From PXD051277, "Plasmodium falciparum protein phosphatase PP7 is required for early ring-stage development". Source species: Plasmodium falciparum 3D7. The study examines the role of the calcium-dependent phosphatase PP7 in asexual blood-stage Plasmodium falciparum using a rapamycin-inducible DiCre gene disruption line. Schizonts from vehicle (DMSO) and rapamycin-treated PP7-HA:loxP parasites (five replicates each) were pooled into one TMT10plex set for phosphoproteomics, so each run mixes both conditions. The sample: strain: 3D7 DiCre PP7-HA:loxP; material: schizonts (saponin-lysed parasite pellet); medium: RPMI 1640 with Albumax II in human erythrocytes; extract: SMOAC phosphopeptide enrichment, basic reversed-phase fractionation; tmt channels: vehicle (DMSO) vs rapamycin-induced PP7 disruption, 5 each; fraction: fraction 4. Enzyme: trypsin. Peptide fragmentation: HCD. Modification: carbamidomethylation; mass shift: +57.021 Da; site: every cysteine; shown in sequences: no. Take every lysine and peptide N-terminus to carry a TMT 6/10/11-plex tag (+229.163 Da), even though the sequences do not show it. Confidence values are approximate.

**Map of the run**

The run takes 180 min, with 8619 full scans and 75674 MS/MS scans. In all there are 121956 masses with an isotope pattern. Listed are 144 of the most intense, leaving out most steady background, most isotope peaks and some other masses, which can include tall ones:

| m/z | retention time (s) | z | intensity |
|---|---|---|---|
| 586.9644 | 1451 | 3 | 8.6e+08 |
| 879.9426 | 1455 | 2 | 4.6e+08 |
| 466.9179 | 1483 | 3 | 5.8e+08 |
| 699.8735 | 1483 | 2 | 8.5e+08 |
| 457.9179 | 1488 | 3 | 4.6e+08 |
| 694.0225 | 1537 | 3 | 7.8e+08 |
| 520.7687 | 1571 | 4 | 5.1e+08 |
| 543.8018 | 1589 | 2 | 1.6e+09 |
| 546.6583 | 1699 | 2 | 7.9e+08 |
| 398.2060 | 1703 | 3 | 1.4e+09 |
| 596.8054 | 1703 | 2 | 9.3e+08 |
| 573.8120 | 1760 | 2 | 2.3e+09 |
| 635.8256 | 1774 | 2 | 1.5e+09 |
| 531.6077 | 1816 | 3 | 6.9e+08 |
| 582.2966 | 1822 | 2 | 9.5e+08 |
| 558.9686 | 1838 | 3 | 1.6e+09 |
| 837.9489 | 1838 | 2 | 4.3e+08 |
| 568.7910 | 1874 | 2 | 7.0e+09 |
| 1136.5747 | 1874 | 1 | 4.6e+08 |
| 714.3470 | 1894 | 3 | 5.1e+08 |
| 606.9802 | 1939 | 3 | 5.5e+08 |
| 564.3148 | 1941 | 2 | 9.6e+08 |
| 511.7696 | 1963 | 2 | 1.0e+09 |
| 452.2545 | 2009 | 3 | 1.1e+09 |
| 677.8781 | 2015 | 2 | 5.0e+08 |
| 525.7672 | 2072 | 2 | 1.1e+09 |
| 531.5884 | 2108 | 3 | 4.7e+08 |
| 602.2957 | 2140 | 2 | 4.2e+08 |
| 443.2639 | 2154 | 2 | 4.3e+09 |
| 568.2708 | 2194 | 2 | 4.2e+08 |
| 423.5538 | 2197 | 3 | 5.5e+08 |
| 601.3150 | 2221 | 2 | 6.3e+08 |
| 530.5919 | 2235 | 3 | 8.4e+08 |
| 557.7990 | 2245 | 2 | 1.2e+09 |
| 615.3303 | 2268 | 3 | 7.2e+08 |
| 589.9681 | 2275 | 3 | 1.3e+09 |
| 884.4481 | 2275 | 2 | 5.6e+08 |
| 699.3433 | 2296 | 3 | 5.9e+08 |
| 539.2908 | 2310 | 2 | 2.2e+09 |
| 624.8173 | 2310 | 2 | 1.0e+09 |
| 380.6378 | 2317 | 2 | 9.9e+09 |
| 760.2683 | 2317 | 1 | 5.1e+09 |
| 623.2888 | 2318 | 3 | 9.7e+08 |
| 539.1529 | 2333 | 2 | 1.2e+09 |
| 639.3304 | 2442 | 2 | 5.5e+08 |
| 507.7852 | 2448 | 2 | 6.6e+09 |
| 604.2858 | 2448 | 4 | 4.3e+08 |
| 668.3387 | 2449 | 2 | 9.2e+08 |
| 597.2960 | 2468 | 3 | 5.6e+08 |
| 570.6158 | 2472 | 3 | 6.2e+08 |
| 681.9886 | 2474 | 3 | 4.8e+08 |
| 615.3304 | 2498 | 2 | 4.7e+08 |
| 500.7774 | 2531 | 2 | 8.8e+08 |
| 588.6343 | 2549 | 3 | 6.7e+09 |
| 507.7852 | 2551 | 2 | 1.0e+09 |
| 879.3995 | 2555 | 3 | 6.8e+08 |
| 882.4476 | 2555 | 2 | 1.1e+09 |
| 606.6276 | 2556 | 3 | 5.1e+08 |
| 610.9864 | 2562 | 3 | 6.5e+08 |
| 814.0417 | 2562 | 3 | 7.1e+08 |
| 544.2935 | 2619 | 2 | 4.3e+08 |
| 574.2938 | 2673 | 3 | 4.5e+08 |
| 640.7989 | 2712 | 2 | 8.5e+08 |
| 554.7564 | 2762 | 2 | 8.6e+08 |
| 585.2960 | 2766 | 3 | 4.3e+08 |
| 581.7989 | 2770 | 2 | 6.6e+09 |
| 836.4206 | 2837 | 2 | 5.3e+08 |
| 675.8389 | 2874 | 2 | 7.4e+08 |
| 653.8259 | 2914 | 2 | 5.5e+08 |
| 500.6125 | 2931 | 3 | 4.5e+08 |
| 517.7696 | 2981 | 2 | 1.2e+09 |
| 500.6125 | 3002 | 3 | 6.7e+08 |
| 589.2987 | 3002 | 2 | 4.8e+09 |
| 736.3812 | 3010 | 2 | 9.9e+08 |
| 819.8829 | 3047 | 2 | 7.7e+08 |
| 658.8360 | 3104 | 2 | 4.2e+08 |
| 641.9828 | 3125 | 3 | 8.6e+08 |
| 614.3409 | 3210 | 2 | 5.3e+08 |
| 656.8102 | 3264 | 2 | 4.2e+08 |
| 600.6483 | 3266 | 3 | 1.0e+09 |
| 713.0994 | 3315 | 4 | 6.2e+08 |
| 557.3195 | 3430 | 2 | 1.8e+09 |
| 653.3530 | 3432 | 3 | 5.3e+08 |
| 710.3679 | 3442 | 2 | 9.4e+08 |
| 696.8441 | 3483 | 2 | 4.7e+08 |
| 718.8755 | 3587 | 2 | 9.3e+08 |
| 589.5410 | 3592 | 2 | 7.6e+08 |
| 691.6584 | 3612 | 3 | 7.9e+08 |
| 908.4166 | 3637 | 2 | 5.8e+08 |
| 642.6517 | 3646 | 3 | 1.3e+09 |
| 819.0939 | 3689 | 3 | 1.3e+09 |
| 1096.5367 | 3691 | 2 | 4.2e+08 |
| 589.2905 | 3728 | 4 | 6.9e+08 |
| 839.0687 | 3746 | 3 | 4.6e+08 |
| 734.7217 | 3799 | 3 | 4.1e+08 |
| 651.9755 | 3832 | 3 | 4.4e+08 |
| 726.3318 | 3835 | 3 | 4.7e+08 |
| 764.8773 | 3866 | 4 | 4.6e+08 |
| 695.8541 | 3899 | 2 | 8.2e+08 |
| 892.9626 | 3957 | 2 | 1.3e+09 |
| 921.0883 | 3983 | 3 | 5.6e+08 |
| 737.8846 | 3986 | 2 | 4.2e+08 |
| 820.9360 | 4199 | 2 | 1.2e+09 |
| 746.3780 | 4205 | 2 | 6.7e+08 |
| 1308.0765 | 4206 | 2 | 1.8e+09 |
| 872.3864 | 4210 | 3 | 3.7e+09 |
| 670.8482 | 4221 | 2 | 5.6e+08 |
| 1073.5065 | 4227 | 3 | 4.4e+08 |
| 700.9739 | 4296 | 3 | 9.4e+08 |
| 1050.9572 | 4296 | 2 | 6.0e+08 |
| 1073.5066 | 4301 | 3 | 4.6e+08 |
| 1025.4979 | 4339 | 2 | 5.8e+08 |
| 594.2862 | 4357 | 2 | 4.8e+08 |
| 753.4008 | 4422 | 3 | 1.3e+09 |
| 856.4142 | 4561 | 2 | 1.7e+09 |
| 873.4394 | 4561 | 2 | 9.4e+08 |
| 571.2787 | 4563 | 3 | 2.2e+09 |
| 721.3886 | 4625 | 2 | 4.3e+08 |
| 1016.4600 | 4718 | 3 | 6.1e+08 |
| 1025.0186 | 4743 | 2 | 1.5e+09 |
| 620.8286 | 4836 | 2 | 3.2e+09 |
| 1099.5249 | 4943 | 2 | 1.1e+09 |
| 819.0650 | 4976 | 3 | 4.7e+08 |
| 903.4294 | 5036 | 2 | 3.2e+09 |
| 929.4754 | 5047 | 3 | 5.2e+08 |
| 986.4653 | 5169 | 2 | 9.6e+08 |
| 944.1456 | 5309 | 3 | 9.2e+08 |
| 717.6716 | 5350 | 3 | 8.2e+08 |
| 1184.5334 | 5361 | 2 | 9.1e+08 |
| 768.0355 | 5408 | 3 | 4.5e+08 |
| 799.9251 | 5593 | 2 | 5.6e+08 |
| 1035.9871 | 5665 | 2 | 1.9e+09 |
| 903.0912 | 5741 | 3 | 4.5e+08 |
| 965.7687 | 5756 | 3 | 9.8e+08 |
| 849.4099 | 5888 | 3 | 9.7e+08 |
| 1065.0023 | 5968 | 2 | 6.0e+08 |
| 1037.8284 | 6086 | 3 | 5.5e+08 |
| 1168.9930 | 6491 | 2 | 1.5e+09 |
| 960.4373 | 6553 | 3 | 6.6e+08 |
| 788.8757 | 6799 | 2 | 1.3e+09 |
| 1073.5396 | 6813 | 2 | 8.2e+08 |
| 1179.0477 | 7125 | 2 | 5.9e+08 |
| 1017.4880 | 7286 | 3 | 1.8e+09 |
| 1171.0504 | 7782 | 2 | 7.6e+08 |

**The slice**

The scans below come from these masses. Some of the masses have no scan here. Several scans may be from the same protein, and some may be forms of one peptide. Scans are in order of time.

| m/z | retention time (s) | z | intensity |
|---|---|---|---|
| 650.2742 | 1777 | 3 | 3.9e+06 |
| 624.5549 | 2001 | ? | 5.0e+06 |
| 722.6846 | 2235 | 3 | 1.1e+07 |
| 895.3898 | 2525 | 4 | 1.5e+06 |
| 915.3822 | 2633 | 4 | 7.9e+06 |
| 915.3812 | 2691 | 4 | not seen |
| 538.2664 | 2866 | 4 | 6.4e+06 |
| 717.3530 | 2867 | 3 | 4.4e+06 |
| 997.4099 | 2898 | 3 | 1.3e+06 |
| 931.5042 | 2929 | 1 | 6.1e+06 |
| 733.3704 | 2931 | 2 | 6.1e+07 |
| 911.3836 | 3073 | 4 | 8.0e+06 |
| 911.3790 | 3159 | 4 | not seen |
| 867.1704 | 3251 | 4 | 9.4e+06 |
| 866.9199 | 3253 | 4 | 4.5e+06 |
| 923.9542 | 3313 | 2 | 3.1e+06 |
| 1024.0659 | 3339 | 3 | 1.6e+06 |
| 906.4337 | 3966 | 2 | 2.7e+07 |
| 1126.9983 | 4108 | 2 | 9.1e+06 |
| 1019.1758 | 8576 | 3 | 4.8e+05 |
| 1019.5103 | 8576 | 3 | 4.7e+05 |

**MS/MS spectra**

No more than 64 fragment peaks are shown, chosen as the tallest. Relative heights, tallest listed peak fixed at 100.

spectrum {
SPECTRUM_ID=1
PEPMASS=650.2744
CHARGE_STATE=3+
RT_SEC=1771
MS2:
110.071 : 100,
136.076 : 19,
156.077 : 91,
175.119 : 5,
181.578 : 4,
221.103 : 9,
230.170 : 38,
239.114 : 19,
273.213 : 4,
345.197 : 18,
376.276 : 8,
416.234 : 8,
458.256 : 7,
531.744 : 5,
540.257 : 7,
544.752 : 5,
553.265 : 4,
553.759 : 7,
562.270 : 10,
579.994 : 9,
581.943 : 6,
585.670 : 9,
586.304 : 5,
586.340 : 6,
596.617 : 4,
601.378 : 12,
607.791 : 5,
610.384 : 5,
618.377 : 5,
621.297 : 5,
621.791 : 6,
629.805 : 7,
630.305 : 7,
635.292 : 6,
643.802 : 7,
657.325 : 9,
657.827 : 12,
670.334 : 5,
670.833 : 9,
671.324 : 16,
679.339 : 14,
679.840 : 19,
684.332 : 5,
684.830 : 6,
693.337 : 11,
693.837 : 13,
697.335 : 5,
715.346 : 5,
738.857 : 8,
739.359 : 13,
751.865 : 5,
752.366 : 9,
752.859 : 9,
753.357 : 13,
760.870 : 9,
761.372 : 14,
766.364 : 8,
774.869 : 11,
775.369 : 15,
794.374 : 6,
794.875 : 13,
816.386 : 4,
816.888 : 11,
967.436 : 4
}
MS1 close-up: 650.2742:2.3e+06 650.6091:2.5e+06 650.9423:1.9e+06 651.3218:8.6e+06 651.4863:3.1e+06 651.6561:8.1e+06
Top candidate: DATS(ph)EHDRYVYM(ox)H - 70% / DAT(ph)SEHDRYVYM(ox)H - 25%
Source protein: Pre-mRNA-splicing regulator, putative (PF3D7_1230800, Q8I5B2)
Annotation for the leading candidate:
  110.071 imm. H
  156.077 y1+
  230.170 whole tag
  136.076 imm. Y
  239.114 y2-CH4SO+
  345.197 b1+
  775.369 b11-H3PO4++ 13C
  693.837 b10-H3PO4++ 13C
  774.869 b11-H3PO4++
  693.337 b10-H3PO4++
  562.270 b8-H3PO4++
  416.234 b2+
  643.802 b9-H3PO4++
  715.346 b5-H3PO4+
  586.304 b4-H3PO4+
  967.436 b7-H3PO4+

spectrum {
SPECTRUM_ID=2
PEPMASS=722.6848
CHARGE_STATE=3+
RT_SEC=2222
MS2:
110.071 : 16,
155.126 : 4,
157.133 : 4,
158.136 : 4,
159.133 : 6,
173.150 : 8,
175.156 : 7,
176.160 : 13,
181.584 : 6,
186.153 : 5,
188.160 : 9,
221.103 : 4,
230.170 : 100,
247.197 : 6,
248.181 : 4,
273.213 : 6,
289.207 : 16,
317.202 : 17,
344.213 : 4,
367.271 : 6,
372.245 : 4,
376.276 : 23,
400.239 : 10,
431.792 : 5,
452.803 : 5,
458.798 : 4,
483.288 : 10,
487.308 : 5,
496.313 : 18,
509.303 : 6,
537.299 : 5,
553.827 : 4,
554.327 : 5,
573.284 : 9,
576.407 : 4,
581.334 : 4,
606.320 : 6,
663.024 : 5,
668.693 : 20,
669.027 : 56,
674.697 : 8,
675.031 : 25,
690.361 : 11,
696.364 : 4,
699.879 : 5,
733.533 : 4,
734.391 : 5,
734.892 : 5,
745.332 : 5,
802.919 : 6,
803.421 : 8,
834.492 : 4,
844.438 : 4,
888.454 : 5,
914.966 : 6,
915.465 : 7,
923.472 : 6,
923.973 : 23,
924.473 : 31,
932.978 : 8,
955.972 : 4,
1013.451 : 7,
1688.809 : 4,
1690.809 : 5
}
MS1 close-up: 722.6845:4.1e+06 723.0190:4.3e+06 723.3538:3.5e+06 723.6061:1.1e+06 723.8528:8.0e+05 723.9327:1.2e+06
Top candidate: SM(ox)HS(ph)YEDEEKK - 95%
Source protein: Pre-mRNA-splicing regulator, putative (PF3D7_1230800, Q8I5B2)
Annotation:
  230.170 whole tag
  376.276 y1+
  496.313 y4++
  317.202 b1+
  289.207 a1+
  110.071 imm. H
  400.239 b2-CH4SO+
  803.421 y9-H3PO4++ 13C
  367.271 y2++
  802.919 y9-H3PO4++
  734.892 y8-H3PO4++ 13C
  734.391 y8-H3PO4++
  431.792 y3++
  699.879 y7++
  537.299 b3-CH4SO+
  487.308 y4-H2O++
  554.327 y5++ 13C
  733.533 y2+
  553.827 y5++

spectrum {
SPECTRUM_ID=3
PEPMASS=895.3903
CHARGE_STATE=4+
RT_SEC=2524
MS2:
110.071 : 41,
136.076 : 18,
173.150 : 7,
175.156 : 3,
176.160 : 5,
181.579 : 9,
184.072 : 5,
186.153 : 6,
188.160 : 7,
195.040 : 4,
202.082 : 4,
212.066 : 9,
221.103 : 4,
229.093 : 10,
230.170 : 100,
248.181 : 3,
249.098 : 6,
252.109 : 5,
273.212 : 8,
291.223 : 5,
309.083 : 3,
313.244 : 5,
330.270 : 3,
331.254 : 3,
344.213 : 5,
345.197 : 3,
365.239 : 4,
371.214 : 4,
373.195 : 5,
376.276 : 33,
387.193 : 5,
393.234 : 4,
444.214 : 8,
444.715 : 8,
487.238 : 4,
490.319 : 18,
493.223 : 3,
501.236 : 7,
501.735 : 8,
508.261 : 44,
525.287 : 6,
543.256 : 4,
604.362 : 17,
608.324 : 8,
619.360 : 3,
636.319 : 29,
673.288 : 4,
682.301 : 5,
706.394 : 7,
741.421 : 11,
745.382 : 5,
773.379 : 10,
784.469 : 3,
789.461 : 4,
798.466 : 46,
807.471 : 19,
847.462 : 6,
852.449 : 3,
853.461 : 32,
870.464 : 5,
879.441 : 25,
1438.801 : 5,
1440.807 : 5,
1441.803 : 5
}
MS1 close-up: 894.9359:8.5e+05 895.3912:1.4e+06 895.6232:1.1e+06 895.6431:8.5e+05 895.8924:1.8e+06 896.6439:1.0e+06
Top candidate: YDQHNNM(ox)YDYNNNNNNSNAYEHNNK - 90%
Source protein: Pre-mRNA-splicing regulator, putative (PF3D7_1230800, Q8I5B2)
Annotation:
  230.170 whole tag
  508.261 b2+
  110.071 imm. H
  376.276 y1+
  636.319 b3+
  490.319 y2+
  136.076 imm. Y
  604.362 y3+
  741.421 y4+
  773.379 b4+
  444.715 b5++ 13C
  608.324 a3+
  501.735 b6++ 13C
  444.214 b5++
  501.236 b6++
  745.382 a4+
  870.464 y5+
  387.193 b4++
  393.234 b1+
  365.239 a1+
  371.214 y4++
  852.449 y5-H2O+

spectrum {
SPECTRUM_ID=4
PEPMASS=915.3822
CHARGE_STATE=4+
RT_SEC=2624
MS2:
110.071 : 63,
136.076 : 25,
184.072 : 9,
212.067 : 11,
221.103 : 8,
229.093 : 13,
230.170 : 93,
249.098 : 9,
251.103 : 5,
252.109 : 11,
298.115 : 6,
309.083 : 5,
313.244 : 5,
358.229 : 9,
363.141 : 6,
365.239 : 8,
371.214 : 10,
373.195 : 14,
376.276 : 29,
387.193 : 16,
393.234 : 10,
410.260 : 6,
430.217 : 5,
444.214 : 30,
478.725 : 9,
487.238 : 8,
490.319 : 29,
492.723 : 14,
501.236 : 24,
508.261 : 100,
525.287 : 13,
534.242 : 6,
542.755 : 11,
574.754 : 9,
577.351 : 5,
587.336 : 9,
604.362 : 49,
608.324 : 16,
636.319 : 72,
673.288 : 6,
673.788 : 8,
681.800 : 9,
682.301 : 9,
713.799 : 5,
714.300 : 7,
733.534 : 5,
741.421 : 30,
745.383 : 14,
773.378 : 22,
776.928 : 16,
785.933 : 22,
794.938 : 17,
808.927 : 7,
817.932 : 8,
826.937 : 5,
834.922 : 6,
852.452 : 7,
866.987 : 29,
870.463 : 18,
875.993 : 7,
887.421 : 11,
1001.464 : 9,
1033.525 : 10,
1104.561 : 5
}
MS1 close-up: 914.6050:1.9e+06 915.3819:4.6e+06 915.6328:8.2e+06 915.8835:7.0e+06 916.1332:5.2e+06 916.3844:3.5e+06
Compared with scan 3, the neutral mass is about 79.97 Da heavier. Recurring here: that scan's b5++, b6++, y1+, y2+, y3+, y4+, y4++ and y5+.
Top candidate: YDQHNNM(ox)YDYNNNNNNS(ph)NAYEHNNK - 50% / YDQHNNM(ox)YDY(ph)NNNNNNSNAYEHNNK - 45%
Source protein: Pre-mRNA-splicing regulator, putative (PF3D7_1230800, Q8I5B2)
Annotation for the leading candidate:
  508.261 b2+
  230.170 whole tag
  636.319 b3+
  110.071 imm. H
  604.362 y3+
  444.214 b5++
  741.421 y4+
  490.319 y2+
  376.276 y1+
  136.076 imm. Y
  501.236 b6++
  773.378 b4+
  870.463 y5+
  608.324 a3+
  387.193 b4++
  745.383 a4+
  492.723 b6-NH3++
  229.093 internal NN
  252.109 internal HN
  887.421 b5+
  1033.525 y6+
  393.234 b1+
  371.214 y4++
  1001.464 b6+
  587.336 y3-NH3+
  574.754 b7++
  365.239 a1+
  852.452 y5-H2O+
  714.300 b9++ 13C
  713.799 b9++
  1104.561 y7+

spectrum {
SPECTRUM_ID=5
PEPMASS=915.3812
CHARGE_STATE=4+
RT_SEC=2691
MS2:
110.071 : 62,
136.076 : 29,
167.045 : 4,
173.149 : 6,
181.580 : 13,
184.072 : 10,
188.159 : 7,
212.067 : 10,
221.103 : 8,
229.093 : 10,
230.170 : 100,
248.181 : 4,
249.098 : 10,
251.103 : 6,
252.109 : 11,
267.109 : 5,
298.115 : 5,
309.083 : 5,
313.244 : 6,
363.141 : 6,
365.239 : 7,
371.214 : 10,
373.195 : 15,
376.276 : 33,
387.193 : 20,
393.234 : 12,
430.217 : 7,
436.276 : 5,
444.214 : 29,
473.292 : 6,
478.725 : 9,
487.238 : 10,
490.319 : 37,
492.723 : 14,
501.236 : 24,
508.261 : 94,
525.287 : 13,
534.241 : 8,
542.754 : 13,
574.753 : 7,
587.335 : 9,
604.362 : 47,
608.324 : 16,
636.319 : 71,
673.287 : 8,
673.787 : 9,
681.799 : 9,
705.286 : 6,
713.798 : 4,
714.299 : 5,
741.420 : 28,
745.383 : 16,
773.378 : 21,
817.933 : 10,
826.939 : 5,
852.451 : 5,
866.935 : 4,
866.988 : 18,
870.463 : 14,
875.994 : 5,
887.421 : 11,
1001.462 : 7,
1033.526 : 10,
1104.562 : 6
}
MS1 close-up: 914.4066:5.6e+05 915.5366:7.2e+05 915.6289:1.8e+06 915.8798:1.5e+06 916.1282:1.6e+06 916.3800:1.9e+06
Compared with scan 3, this peptide measures about 79.96 Da heavier. Recurring here: that scan's b5++, b6++, y1+, y2+, y3+, y4+, y4++ and y5+.
Top candidate: YDQHNNM(ox)YDYNNNNNNS(ph)NAYEHNNK - 55% / YDQHNNM(ox)YDY(ph)NNNNNNSNAYEHNNK - 35%
Source protein: Pre-mRNA-splicing regulator, putative (PF3D7_1230800, Q8I5B2)
Annotation for the leading candidate:
  230.170 whole tag
  508.261 b2+
  636.319 b3+
  110.071 imm. H
  604.362 y3+
  490.319 y2+
  376.276 y1+
  444.214 b5++
  136.076 imm. Y
  741.420 y4+
  501.236 b6++
  773.378 b4+
  387.193 b4++
  745.383 a4+
  608.324 a3+
  492.723 b6-NH3++
  870.463 y5+
  393.234 b1+
  252.109 internal HN
  887.421 b5+
  371.214 y4++
  249.098 internal EH-H2O
  229.093 internal NN
  1033.526 y6+
  587.335 y3-NH3+
  1001.462 b6+
  574.753 b7++
  365.239 a1+
  705.286 b9-NH3++
  1104.562 y7+
  473.292 y2-NH3+
  267.109 internal EH
  852.451 y5-H2O+
  714.299 b9++ 13C
  713.798 b9++

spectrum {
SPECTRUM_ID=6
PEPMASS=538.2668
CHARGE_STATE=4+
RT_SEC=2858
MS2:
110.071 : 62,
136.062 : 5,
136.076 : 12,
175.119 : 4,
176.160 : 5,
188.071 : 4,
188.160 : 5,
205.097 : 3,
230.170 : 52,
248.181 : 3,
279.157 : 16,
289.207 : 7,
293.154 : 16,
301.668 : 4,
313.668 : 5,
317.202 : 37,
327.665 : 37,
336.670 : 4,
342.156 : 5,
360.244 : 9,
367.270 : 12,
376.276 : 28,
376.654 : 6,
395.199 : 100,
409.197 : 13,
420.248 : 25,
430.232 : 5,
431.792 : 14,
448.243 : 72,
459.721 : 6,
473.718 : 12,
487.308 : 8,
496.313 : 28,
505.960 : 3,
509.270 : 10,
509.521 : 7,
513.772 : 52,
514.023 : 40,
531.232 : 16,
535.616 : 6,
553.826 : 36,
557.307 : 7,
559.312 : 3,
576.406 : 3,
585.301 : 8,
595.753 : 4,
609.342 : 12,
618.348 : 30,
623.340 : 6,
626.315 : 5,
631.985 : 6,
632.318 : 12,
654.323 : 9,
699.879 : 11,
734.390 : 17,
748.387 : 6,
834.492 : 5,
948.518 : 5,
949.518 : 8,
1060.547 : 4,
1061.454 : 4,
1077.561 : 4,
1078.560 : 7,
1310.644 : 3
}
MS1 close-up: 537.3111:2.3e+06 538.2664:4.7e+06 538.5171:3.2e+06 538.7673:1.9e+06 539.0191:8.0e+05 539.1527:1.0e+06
Compared with scan 2, the neutral mass is about 15.99 Da lighter. The peaks in common include scan 2's b1+, y1+, y2++, y3++, y4++, y5++ and y7++.
Top candidate: SMHS(ph)YEDEEKK - 99%
Source protein: Pre-mRNA-splicing regulator, putative (PF3D7_1230800, Q8I5B2)
Annotation:
  448.243 b2+
  110.071 imm. H
  513.772 parent-H3PO4++++
  230.170 whole tag
  514.023 parent-H3PO4++++ 13C
  317.202 b1+
  327.665 b4-H3PO4++
  553.826 y5++
  618.348 y6++
  496.313 y4++
  376.276 y1+
  420.248 a2+
  734.390 y8-H3PO4++
  531.232 b7-H3PO4++
  293.154 b3++
  431.792 y3++
  409.197 b5-H3PO4++
  609.342 y6-H2O++
  473.718 b6-H3PO4++
  136.076 imm. Y
  367.270 y2++
  699.879 y7++
  654.323 b4-H3PO4+
  585.301 b3+
  487.308 y4-H2O++
  289.207 a1+
  557.307 a3+
  376.654 b4++
  430.232 b2-H2O+
  1061.454 b7-H3PO4+
  595.753 b8-H3PO4++

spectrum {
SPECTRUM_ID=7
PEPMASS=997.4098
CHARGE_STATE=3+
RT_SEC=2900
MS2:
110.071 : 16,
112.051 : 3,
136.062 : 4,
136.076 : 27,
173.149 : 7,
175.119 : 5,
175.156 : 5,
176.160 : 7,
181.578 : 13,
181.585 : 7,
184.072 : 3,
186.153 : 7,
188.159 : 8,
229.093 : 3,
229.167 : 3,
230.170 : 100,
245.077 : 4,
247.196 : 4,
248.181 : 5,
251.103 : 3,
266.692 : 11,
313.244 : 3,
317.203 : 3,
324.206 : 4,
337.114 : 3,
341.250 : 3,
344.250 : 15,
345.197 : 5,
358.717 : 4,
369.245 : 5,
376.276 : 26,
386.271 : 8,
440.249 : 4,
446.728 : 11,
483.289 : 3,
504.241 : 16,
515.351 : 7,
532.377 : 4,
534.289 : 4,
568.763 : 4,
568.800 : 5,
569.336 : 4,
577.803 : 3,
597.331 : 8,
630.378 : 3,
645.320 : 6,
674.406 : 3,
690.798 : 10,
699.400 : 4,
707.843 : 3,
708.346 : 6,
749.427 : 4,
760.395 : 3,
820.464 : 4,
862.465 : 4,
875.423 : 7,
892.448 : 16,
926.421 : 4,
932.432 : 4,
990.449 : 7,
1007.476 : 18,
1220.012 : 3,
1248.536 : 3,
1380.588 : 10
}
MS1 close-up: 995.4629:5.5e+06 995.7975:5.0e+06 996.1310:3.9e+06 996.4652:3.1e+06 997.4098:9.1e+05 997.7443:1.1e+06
Top candidate: RGGNYDDEEDY(ph)DSSTYS(ph)DRK - 70% / RGGNYDDEEDYDS(ph)STYS(ph)DRK - 10% / RGGNYDDEEDY(ph)DSS(ph)TYSDRK - 5% / RGGNYDDEEDY(ph)DSST(ph)YSDRK - 5%
Source protein: Pre-mRNA-splicing regulator, putative (PF3D7_1230800, Q8I5B2)
Annotation for the leading candidate:
  230.170 whole tag
  136.076 imm. Y
  376.276 y1+
  1007.476 b7+
  504.241 b7++
  892.448 b6+
  266.692 y2++
  446.728 b6++
  1380.588 b10+
  690.798 b10++
  597.331 b4-NH3+
  386.271 b1+
  875.423 b6-NH3+
  990.449 b7-NH3+
  515.351 y2-NH3+
  358.717 y4-H3PO4++
  534.289 y7-H3PO4++
  532.377 y2+
  324.206 y3++
  245.077 internal DE
  440.249 y5-H3PO4++
  568.763 b8++
  630.378 y3-NH3+
  577.803 y8-H3PO4++
  229.093 internal GGN
  760.395 b5-NH3+
  1248.536 b9-NH3+
  483.289 b3-NH3+

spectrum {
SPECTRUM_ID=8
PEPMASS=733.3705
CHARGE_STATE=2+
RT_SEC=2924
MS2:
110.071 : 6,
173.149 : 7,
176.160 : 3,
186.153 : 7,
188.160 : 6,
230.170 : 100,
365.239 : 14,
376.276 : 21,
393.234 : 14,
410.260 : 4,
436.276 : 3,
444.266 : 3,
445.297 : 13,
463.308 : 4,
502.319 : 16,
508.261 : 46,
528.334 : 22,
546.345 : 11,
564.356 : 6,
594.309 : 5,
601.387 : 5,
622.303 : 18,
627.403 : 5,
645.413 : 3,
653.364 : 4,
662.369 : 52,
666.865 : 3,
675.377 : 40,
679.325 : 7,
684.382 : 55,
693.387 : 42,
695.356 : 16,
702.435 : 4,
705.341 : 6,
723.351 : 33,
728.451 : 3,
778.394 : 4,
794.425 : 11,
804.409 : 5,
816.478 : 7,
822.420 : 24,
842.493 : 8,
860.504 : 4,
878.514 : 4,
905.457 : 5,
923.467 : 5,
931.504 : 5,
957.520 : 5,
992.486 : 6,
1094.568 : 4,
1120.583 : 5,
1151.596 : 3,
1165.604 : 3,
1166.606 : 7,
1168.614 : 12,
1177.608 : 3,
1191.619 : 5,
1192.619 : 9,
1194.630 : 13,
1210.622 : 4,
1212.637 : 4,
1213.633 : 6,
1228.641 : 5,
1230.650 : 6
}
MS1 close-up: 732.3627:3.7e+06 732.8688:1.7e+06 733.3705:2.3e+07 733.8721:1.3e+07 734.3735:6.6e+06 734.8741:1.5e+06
Top candidate: YDNTVTS(ph)K - 95%
Source protein: Pre-mRNA-splicing regulator, putative (PF3D7_1230800, Q8I5B2)
Annotation:
  230.170 whole tag
  684.382 parent-H3PO4++
  508.261 b2+
  723.351 b4+
  822.420 b5+
  376.276 y1+
  622.303 b3+
  695.356 a4+
  393.234 b1+
  365.239 a1+
  445.297 y2-H3PO4+
  794.425 a5+
  546.345 y3-H3PO4+
  705.341 b4-H2O+
  992.486 b7-H3PO4+
  923.467 b6+
  804.409 b5-H2O+
  594.309 a3+
  905.457 b6-H2O+
  860.504 y6-H3PO4+
  645.413 y4-H3PO4+

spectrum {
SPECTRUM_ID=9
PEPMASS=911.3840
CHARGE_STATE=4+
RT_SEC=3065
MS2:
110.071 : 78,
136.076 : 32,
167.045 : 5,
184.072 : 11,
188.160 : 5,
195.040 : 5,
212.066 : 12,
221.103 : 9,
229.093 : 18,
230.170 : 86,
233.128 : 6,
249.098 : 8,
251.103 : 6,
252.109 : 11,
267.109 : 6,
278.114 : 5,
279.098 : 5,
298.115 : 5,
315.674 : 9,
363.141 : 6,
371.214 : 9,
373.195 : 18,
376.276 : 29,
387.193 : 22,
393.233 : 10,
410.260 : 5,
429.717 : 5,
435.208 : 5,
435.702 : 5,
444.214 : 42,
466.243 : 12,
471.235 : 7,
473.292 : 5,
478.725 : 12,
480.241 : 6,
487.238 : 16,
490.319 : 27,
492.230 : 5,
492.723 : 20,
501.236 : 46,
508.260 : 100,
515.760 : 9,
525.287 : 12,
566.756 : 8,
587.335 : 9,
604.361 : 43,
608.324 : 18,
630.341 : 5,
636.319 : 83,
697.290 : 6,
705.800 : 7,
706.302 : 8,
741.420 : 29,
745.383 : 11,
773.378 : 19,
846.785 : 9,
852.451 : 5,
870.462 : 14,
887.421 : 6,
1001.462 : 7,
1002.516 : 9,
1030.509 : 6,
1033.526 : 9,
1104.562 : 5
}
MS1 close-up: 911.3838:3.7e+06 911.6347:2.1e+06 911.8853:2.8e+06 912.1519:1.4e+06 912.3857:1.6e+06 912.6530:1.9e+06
Top candidate: YDQHNNMYDY(ph)NNNNNNSNAYEHNNK - 50% / YDQHNNMYDYNNNNNNS(ph)NAYEHNNK - 45% / YDQHNNMY(ph)DYNNNNNNSNAYEHNNK - 5%
Source protein: Pre-mRNA-splicing regulator, putative (PF3D7_1230800, Q8I5B2)
Annotation for the leading candidate:
  508.260 b2+
  230.170 whole tag
  636.319 b3+
  110.071 imm. H
  501.236 b6++
  604.361 y3+
  444.214 b5++
  136.076 imm. Y
  741.420 y4+
  376.276 y1+
  490.319 y2+
  387.193 b4++
  492.723 b6-NH3++
  773.378 b4+
  608.324 a3+
  229.093 internal NN
  870.462 y5+
  252.109 internal HN
  745.383 a4+
  393.233 b1+
  587.335 y3-NH3+
  1033.526 y6+
  371.214 y4++
  706.302 b9++ 13C
  566.756 b7++
  249.098 internal EH-H2O
  1001.462 b6+
  705.800 b9++
  251.103 internal YD-CO
  697.290 b9-NH3++
  887.421 b5+
  267.109 internal EH
  279.098 internal YD
  852.451 y5-H2O+
  473.292 y2-NH3+
  1104.562 y7+
  435.208 b5-H2O++
  435.702 b5-NH3++
  492.230 b6-H2O++

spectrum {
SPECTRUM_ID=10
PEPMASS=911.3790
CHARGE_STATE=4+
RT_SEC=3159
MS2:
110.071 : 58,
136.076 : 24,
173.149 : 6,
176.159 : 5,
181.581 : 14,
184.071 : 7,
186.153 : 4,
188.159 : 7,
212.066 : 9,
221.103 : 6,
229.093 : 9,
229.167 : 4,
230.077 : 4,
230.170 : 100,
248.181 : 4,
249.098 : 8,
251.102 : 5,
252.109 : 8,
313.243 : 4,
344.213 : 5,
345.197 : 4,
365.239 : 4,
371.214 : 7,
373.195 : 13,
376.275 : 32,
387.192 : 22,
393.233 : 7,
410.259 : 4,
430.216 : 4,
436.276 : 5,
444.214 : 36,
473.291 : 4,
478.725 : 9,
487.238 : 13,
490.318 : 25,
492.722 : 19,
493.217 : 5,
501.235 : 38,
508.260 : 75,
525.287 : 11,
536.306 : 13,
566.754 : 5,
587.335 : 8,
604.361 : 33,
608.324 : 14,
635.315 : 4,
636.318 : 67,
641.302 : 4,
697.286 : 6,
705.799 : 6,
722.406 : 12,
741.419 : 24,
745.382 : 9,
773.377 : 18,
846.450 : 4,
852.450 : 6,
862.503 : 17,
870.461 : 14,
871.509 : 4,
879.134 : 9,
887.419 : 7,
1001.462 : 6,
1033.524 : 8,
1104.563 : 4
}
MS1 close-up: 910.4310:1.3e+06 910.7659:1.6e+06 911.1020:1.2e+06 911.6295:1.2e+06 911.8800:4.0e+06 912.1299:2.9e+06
Top candidate: YDQHNNMYDY(ph)NNNNNNSNAYEHNNK - 50% / YDQHNNMYDYNNNNNNS(ph)NAYEHNNK - 45% / YDQHNNMY(ph)DYNNNNNNSNAYEHNNK - 5%
Source protein: Pre-mRNA-splicing regulator, putative (PF3D7_1230800, Q8I5B2)
Annotation for the leading candidate:
  230.170 whole tag
  508.260 b2+
  636.318 b3+
  110.071 imm. H
  501.235 b6++
  444.214 b5++
  604.361 y3+
  376.275 y1+
  490.318 y2+
  136.076 imm. Y
  741.419 y4+
  387.192 b4++
  492.722 b6-NH3++
  773.377 b4+
  870.461 y5+
  608.324 a3+
  745.382 a4+
  229.093 internal NN
  252.109 internal HN
  1033.524 y6+
  587.335 y3-NH3+
  371.214 y4++
  393.233 b1+
  887.419 b5+
  852.450 y5-H2O+
  705.799 b9++
  697.286 b9-NH3++
  1001.462 b6+
  566.754 b7++
  365.239 a1+
  1104.563 y7+
  473.291 y2-NH3+

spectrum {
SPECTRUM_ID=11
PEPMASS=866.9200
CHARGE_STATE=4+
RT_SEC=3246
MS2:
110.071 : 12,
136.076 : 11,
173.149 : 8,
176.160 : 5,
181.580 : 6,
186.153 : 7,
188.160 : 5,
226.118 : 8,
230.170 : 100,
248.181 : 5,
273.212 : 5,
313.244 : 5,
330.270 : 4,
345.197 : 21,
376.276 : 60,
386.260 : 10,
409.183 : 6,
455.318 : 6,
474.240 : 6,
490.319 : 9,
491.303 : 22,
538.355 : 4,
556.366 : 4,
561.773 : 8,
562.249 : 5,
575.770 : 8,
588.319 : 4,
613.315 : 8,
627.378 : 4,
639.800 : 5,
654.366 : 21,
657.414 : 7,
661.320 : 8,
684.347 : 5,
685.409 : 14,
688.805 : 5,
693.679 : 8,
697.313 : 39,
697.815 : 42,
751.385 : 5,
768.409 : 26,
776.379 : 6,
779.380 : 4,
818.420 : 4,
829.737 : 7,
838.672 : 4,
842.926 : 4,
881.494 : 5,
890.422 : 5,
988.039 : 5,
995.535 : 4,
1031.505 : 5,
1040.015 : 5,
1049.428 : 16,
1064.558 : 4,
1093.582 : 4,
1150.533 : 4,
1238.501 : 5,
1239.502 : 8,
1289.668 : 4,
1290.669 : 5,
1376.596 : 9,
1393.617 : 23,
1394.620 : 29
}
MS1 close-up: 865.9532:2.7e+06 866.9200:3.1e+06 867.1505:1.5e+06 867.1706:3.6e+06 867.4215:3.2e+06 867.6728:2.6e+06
Top candidate: DERYNNEQDPKTEPQS(ph)NINYDK - 85% / DERYNNEQDPKT(ph)EPQSNINYDK - 15%
Source protein: Pre-mRNA-splicing regulator, putative (PF3D7_1230800, Q8I5B2)
Annotation for the leading candidate:
  230.170 whole tag
  376.276 y1+
  697.815 b9++ 13C
  697.313 b9++
  1394.620 b9+ 13C
  768.409 y4+
  1393.617 b9+
  491.303 y2+
  654.366 y3+
  345.197 b1+
  685.409 internal PKTE
  136.076 imm. Y
  1376.596 b9-NH3+
  575.770 b7++
  613.315 b3-NH3+
  226.118 internal PQ
  455.318 internal PK
  776.379 b4-NH3+
  474.240 b2+
  1290.669 y9-H3PO4+ 13C
  881.494 y5+
  639.800 b8++
  688.805 b9-NH3++
  890.422 b5-NH3+
  751.385 y4-NH3+
  1150.533 b7+
  995.535 y6+
  538.355 internal PKT-H2O
  1289.668 y9-H3PO4+
  556.366 internal PKT
  1064.558 y7-H3PO4+

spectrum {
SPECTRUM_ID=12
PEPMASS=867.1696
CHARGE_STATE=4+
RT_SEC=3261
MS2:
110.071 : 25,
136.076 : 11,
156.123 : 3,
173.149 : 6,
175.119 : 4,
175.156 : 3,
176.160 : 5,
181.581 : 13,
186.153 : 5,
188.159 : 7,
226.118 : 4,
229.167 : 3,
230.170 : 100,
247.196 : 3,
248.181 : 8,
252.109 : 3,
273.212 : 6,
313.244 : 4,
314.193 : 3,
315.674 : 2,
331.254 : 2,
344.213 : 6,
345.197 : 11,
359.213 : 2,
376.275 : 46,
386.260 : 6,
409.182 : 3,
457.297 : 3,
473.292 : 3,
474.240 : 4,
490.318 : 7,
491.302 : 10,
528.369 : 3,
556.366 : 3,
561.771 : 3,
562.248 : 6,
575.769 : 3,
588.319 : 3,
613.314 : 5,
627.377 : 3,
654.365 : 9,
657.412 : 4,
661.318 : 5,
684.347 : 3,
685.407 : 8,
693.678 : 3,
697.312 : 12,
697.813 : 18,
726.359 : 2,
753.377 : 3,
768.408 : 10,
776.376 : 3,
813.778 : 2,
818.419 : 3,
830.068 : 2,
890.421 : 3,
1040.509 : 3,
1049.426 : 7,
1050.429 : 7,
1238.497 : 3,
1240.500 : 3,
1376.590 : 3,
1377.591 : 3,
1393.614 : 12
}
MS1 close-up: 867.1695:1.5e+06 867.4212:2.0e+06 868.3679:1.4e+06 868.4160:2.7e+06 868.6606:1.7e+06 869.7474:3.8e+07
Top candidate: DERYNNEQDPKTEPQS(ph)NINYDK isolated at M+1 - 55% / DERYNNEQDPKT(ph)EPQSNINYDK isolated at M+1 - 35%
Source protein: Pre-mRNA-splicing regulator, putative (PF3D7_1230800, Q8I5B2)
Annotation for the leading candidate:
  230.170 whole tag
  376.275 y1+
  697.813 b9++ 13C
  697.312 b9++
  1393.614 b9+
  136.076 imm. Y
  345.197 b1+
  768.408 y4+
  491.302 y2+
  654.365 y3+
  685.407 internal PKTE
  613.314 b3-NH3+
  474.240 b2+
  1377.591 b9-NH3+ 13C
  1376.590 b9-NH3+
  575.769 b7++
  890.421 b5-NH3+
  473.292 y2-H2O+
  776.376 b4-NH3+
  556.366 internal PKT
  315.674 b3++

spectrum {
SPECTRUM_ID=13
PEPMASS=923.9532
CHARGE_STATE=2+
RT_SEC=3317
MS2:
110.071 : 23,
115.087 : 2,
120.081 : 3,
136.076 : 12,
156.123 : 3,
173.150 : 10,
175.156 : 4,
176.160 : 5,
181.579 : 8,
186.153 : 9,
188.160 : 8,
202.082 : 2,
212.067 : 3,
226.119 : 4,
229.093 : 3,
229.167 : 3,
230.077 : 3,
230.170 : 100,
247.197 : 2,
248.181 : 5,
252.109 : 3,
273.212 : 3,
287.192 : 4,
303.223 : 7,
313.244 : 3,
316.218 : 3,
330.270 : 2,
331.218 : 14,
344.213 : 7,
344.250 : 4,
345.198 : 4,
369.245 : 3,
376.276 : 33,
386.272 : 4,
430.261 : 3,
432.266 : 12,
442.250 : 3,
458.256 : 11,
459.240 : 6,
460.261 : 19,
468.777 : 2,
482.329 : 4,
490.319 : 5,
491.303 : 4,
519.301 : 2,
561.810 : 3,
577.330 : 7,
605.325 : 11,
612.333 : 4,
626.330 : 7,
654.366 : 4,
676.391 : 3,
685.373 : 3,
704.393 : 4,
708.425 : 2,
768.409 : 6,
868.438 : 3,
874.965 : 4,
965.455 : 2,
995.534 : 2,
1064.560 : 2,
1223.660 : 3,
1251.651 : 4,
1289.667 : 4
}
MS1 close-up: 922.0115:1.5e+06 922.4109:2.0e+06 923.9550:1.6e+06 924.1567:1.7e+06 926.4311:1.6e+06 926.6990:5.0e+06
Against scan 11, the neutral mass is about 1617.76 Da lighter. Recurring here: that scan's y1+, y2+, y3+, y4+ and y6+.
Top candidate: TEPQS(ph)NINYDK - 99%
Source protein: Pre-mRNA-splicing regulator, putative (PF3D7_1230800, Q8I5B2)
Annotation:
  230.170 whole tag
  376.276 y1+
  460.261 b2+
  331.218 b1+
  136.076 imm. Y
  432.266 a2+
  303.223 a1+
  768.409 y4+
  654.366 y3+
  1289.667 y9-H3PO4+
  874.965 parent-H3PO4++
  491.303 y2+
  685.373 b4+
  868.438 b6-H3PO4+
  442.250 b2-H2O+
  995.534 y6+
  1064.560 y7-H3PO4+

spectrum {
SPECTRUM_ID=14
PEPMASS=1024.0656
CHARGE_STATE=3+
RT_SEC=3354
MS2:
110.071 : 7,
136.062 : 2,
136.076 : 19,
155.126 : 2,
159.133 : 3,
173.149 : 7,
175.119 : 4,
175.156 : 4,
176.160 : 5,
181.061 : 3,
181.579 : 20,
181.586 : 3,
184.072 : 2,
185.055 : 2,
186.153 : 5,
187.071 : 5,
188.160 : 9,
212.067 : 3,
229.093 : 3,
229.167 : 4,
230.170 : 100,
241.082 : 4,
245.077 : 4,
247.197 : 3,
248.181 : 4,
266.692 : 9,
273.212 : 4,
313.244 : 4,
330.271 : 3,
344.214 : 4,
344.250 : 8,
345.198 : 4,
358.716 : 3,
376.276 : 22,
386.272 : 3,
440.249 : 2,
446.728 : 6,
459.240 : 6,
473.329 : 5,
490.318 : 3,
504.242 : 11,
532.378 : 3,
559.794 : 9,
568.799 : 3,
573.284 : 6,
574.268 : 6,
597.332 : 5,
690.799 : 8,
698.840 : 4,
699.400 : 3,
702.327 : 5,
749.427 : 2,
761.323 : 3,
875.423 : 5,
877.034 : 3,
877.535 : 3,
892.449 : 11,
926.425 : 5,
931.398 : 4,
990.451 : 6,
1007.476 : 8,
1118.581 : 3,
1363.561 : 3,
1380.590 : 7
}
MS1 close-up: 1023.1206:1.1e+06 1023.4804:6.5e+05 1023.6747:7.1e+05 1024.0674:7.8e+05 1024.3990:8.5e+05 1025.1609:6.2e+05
Top candidate: RGGNYDDEEDYDS(ph)ST(ph)YS(ph)DRK - 25% / RGGNYDDEEDYDS(ph)S(ph)TYS(ph)DRK - 20% / RGGNYDDEEDY(ph)DSST(ph)YS(ph)DRK - 10% / RGGNYDDEEDY(ph)DSS(ph)TYS(ph)DRK - 10% / anything else - 35%
Source protein: Pre-mRNA-splicing regulator, putative (PF3D7_1230800, Q8I5B2), if the peptide is right
Annotation for the leading candidate:
  230.170 whole tag
  376.276 y1+
  136.076 imm. Y
  504.242 b7++
  892.449 b6+
  266.692 y2++
  1007.476 b7+
  690.799 b10++
  1380.590 b10+
  574.268 y7-H3PO4++
  446.728 b6++
  990.451 b7-NH3+
  597.332 b4-NH3+
  875.423 b6-NH3+
  532.378 y2+
  1363.561 b10-NH3+
  386.272 b1+
  229.093 internal GGN
  358.716 y4-H3PO4++
  440.249 y5-H3PO4++

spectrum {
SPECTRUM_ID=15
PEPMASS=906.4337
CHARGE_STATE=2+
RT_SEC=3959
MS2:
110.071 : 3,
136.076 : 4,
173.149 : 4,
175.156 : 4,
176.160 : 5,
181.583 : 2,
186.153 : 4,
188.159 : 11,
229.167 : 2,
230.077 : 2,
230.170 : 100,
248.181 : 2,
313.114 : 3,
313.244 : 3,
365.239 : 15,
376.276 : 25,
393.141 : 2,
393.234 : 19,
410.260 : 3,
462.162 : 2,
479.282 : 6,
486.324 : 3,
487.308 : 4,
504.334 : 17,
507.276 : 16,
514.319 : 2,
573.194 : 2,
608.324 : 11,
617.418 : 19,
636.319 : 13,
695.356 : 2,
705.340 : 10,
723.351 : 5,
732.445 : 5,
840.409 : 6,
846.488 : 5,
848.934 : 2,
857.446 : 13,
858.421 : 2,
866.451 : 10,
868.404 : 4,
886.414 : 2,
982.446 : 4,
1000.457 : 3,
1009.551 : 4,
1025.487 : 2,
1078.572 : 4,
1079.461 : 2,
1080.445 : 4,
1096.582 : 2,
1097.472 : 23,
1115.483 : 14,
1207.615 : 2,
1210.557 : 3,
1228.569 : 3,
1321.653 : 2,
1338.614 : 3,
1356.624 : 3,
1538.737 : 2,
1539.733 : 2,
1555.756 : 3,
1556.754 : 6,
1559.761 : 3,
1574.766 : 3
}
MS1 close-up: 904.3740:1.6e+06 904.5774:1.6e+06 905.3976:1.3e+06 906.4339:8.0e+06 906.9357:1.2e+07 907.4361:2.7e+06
Top candidate: YNES(ph)YNDIQK - 99%
Source protein: Pre-mRNA-splicing regulator, putative (PF3D7_1230800, Q8I5B2)
Annotation:
  230.170 whole tag
  376.276 y1+
  1097.472 b7-H3PO4+
  393.234 b1+
  617.418 y3+
  504.334 y2+
  507.276 b2+
  365.239 a1+
  636.319 b3+
  857.446 parent-H3PO4++
  608.324 a3+
  705.340 b4-H3PO4+
  479.282 a2+
  732.445 y4+
  846.488 y5+
  487.308 y2-NH3+
  982.446 b6-H3PO4+
  868.404 b5-H3PO4+
  136.076 imm. Y
  1009.551 y6+
  1078.572 y7-H3PO4+
  1338.614 b9-H3PO4+
  1210.557 b8-H3PO4+
  486.324 y2-H2O+
  1207.615 y8-H3PO4+
  1321.653 y9-H3PO4+
  393.141 internal YND
  230.077 internal ND

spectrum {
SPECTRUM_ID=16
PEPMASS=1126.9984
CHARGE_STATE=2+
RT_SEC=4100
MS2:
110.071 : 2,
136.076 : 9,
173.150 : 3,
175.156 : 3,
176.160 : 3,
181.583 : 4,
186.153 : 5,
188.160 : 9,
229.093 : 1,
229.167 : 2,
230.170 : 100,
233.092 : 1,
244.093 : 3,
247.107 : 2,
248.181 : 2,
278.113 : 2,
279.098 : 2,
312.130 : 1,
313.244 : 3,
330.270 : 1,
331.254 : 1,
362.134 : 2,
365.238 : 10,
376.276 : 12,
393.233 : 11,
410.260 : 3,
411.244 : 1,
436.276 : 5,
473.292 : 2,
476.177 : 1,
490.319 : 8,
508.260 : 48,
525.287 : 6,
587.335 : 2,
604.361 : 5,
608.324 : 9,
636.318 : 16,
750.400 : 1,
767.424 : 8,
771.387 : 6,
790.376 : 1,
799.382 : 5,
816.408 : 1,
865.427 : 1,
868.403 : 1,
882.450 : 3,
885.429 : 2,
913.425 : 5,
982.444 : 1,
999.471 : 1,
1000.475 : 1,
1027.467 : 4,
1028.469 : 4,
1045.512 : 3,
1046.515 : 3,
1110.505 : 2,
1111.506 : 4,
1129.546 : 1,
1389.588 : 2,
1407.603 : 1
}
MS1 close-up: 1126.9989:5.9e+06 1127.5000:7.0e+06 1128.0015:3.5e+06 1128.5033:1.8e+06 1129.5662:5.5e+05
Top candidate: YDQYNNT(ph)YDYNNK - 95%
Source protein: Pre-mRNA-splicing regulator, putative (PF3D7_1230800, Q8I5B2)
Annotation:
  230.170 whole tag
  508.260 b2+
  636.318 b3+
  376.276 y1+
  393.233 b1+
  365.238 a1+
  136.076 imm. Y
  608.324 a3+
  767.424 y4+
  490.319 y2+
  771.387 a4+
  604.361 y3+
  799.382 b4+
  913.425 b5+
  1028.469 b6+ 13C
  1027.467 b6+
  1046.515 y6+ 13C
  1045.512 y6+
  244.093 internal DQ
  882.450 y5+
  473.292 y2-NH3+
  1110.505 b7-H3PO4+
  885.429 a5+
  587.335 y3-NH3+
  279.098 internal YD
  278.113 internal YN
  229.093 internal NN
  865.427 y5-NH3+
  1000.475 a6+ 13C
  999.471 a6+
  750.400 y4-NH3+

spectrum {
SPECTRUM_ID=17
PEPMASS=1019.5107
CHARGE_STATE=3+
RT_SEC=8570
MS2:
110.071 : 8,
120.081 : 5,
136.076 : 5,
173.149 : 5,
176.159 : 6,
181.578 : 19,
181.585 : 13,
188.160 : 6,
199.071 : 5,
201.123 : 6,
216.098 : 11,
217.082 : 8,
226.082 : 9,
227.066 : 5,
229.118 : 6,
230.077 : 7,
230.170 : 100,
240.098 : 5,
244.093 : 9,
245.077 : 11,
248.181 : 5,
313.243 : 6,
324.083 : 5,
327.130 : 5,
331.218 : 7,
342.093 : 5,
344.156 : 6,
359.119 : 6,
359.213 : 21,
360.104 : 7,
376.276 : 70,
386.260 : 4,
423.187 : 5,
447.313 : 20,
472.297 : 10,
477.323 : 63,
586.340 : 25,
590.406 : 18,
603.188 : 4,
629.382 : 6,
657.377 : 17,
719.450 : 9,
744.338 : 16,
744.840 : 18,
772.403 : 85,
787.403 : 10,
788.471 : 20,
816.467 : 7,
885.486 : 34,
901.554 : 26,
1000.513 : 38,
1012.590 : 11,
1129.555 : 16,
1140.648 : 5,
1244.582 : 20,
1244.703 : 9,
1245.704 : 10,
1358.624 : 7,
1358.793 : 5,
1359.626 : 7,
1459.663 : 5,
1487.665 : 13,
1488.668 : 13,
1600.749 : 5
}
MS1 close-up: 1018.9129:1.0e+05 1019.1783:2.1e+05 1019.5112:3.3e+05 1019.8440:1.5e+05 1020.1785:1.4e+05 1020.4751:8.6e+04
Top candidate: ELNADIDEDNELLSQQLS(ph)EITK isolated at M+1 - 99%
Source protein: Pre-mRNA-splicing regulator, putative (PF3D7_1230800, Q8I5B2)
Annotation:
  230.170 whole tag
  772.403 b5+
  376.276 y1+
  477.323 y2+
  1000.513 b7+
  885.486 b6+
  901.554 y6-H3PO4+
  586.340 b3+
  359.213 b1+
  1244.582 b9+
  788.471 y5-H3PO4+
  590.406 y3+
  657.377 b4+
  1129.555 b8+
  1488.668 b11+ 13C
  1487.665 b11+
  245.077 internal DE
  216.098 internal SQ
  472.297 b2+
  1245.704 y9-H3PO4+ 13C
  1244.703 y9-H3PO4+
  244.093 internal NE
  226.082 internal NE-H2O
  719.450 y4+
  217.082 internal DE-CO
  1359.626 b10+ 13C
  331.218 a1+
  360.104 internal DED
  1358.624 b10+
  230.077 internal DN
  359.119 internal EDN
  229.118 internal DI
  201.123 internal LS
  629.382 a4+
  344.156 internal SQQ
  1600.749 b12+
  342.093 internal DED-H2O
  227.066 internal DE-H2O
  1459.663 a11+

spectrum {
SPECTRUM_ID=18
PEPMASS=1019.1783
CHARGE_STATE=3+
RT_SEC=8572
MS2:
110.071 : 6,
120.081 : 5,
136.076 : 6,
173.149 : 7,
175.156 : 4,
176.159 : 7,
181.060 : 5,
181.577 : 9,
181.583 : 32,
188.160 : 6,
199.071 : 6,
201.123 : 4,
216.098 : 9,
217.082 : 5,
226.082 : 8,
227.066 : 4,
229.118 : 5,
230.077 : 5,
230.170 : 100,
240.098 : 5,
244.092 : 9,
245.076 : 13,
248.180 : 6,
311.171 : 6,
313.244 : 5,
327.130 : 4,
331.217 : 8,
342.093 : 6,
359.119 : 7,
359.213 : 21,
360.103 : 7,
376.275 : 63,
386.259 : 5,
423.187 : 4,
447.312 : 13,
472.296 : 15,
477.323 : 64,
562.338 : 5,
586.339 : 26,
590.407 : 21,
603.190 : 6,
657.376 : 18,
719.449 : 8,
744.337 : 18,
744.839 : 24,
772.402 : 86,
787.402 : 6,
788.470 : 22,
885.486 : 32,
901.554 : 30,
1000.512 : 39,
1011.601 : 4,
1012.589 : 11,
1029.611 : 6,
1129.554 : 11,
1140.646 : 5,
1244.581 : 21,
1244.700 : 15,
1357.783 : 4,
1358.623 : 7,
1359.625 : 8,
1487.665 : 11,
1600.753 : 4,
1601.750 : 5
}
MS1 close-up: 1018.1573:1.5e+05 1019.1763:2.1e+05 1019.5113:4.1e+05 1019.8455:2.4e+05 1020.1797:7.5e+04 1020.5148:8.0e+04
Top candidate: ELNADIDEDNELLSQQLS(ph)EITK - 99%
Source protein: Pre-mRNA-splicing regulator, putative (PF3D7_1230800, Q8I5B2)
Annotation:
  230.170 whole tag
  772.402 b5+
  477.323 y2+
  376.275 y1+
  1000.512 b7+
  885.486 b6+
  901.554 y6-H3PO4+
  586.339 b3+
  788.470 y5-H3PO4+
  1244.581 b9+
  359.213 b1+
  590.407 y3+
  657.376 b4+
  1244.700 y9-H3PO4+
  472.296 b2+
  245.076 internal DE
  1487.665 b11+
  1129.554 b8+
  216.098 internal SQ
  244.092 internal NE
  719.449 y4+
  331.217 a1+
  1359.625 b10+ 13C
  226.082 internal NE-H2O
  360.103 internal DED
  1358.623 b10+
  359.119 internal EDN
  1029.611 y7-H3PO4+
  342.093 internal DED-H2O
  229.118 internal DI
  1601.750 b12+ 13C
  217.082 internal DE-CO
  230.077 internal DN
  1357.783 y10-H3PO4+
  201.123 internal LS
  227.066 internal DE-H2O
  1600.753 b12+

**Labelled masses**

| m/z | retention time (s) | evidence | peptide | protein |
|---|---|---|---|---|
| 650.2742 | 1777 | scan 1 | DATS(ph)EHDRYVYM(ox)H (site uncertain) | Pre-mRNA-splicing regulator, putative (Q8I5B2) |
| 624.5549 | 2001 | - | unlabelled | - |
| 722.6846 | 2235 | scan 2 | SM(ox)HS(ph)YEDEEKK | Pre-mRNA-splicing regulator, putative (Q8I5B2) |
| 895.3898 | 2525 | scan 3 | YDQHNNM(ox)YDYNNNNNNSNAYEHNNK | Pre-mRNA-splicing regulator, putative (Q8I5B2) |
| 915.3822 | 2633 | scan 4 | YDQHNNM(ox)YDYNNNNNNS(ph)NAYEHNNK (site uncertain) | Pre-mRNA-splicing regulator, putative (Q8I5B2) |
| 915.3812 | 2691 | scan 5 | YDQHNNM(ox)YDYNNNNNNS(ph)NAYEHNNK (site uncertain) | Pre-mRNA-splicing regulator, putative (Q8I5B2) |
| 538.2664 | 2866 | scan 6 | SMHS(ph)YEDEEKK | Pre-mRNA-splicing regulator, putative (Q8I5B2) |
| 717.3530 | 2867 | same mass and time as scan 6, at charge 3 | SMHS(ph)YEDEEKK | Pre-mRNA-splicing regulator, putative (Q8I5B2) |
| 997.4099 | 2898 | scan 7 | RGGNYDDEEDY(ph)DSSTYS(ph)DRK (site uncertain) | Pre-mRNA-splicing regulator, putative (Q8I5B2) |
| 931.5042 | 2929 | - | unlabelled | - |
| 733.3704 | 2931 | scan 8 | YDNTVTS(ph)K | Pre-mRNA-splicing regulator, putative (Q8I5B2) |
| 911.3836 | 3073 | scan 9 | YDQHNNMYDY(ph)NNNNNNSNAYEHNNK (site uncertain) | Pre-mRNA-splicing regulator, putative (Q8I5B2) |
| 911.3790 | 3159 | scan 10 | YDQHNNMYDY(ph)NNNNNNSNAYEHNNK (site uncertain) | Pre-mRNA-splicing regulator, putative (Q8I5B2) |
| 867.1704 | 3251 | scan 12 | DERYNNEQDPKTEPQS(ph)NINYDK isolated at M+1 (site uncertain) | Pre-mRNA-splicing regulator, putative (Q8I5B2) |
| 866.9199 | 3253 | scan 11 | DERYNNEQDPKTEPQS(ph)NINYDK (site uncertain) | Pre-mRNA-splicing regulator, putative (Q8I5B2) |
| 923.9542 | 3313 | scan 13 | TEPQS(ph)NINYDK | Pre-mRNA-splicing regulator, putative (Q8I5B2) |
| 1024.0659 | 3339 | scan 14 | RGGNYDDEEDYDS(ph)ST(ph)YS(ph)DRK (only a guess) | Pre-mRNA-splicing regulator, putative (Q8I5B2), if the peptide is right |
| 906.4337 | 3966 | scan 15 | YNES(ph)YNDIQK | Pre-mRNA-splicing regulator, putative (Q8I5B2) |
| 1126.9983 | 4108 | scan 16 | YDQYNNT(ph)YDYNNK | Pre-mRNA-splicing regulator, putative (Q8I5B2) |
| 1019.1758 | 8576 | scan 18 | ELNADIDEDNELLSQQLS(ph)EITK | Pre-mRNA-splicing regulator, putative (Q8I5B2) |
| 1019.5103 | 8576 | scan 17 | ELNADIDEDNELLSQQLS(ph)EITK isolated at M+1 | Pre-mRNA-splicing regulator, putative (Q8I5B2) |

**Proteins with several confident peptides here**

- Scans 1, 2, 3, 4, 5, 6, 7, 8, 9, 10, 11, 12, 13, 15, 16, 17 and 18: 10 peptides of Pre-mRNA-splicing regulator, putative (PF3D7_1230800, Q8I5B2). These scans cover residues 59-69, 180-201, 231-240, 325-362, 376-397, 519-538, 559-566 and 572-584 of its 584 residues. Scan 14 may belong here too.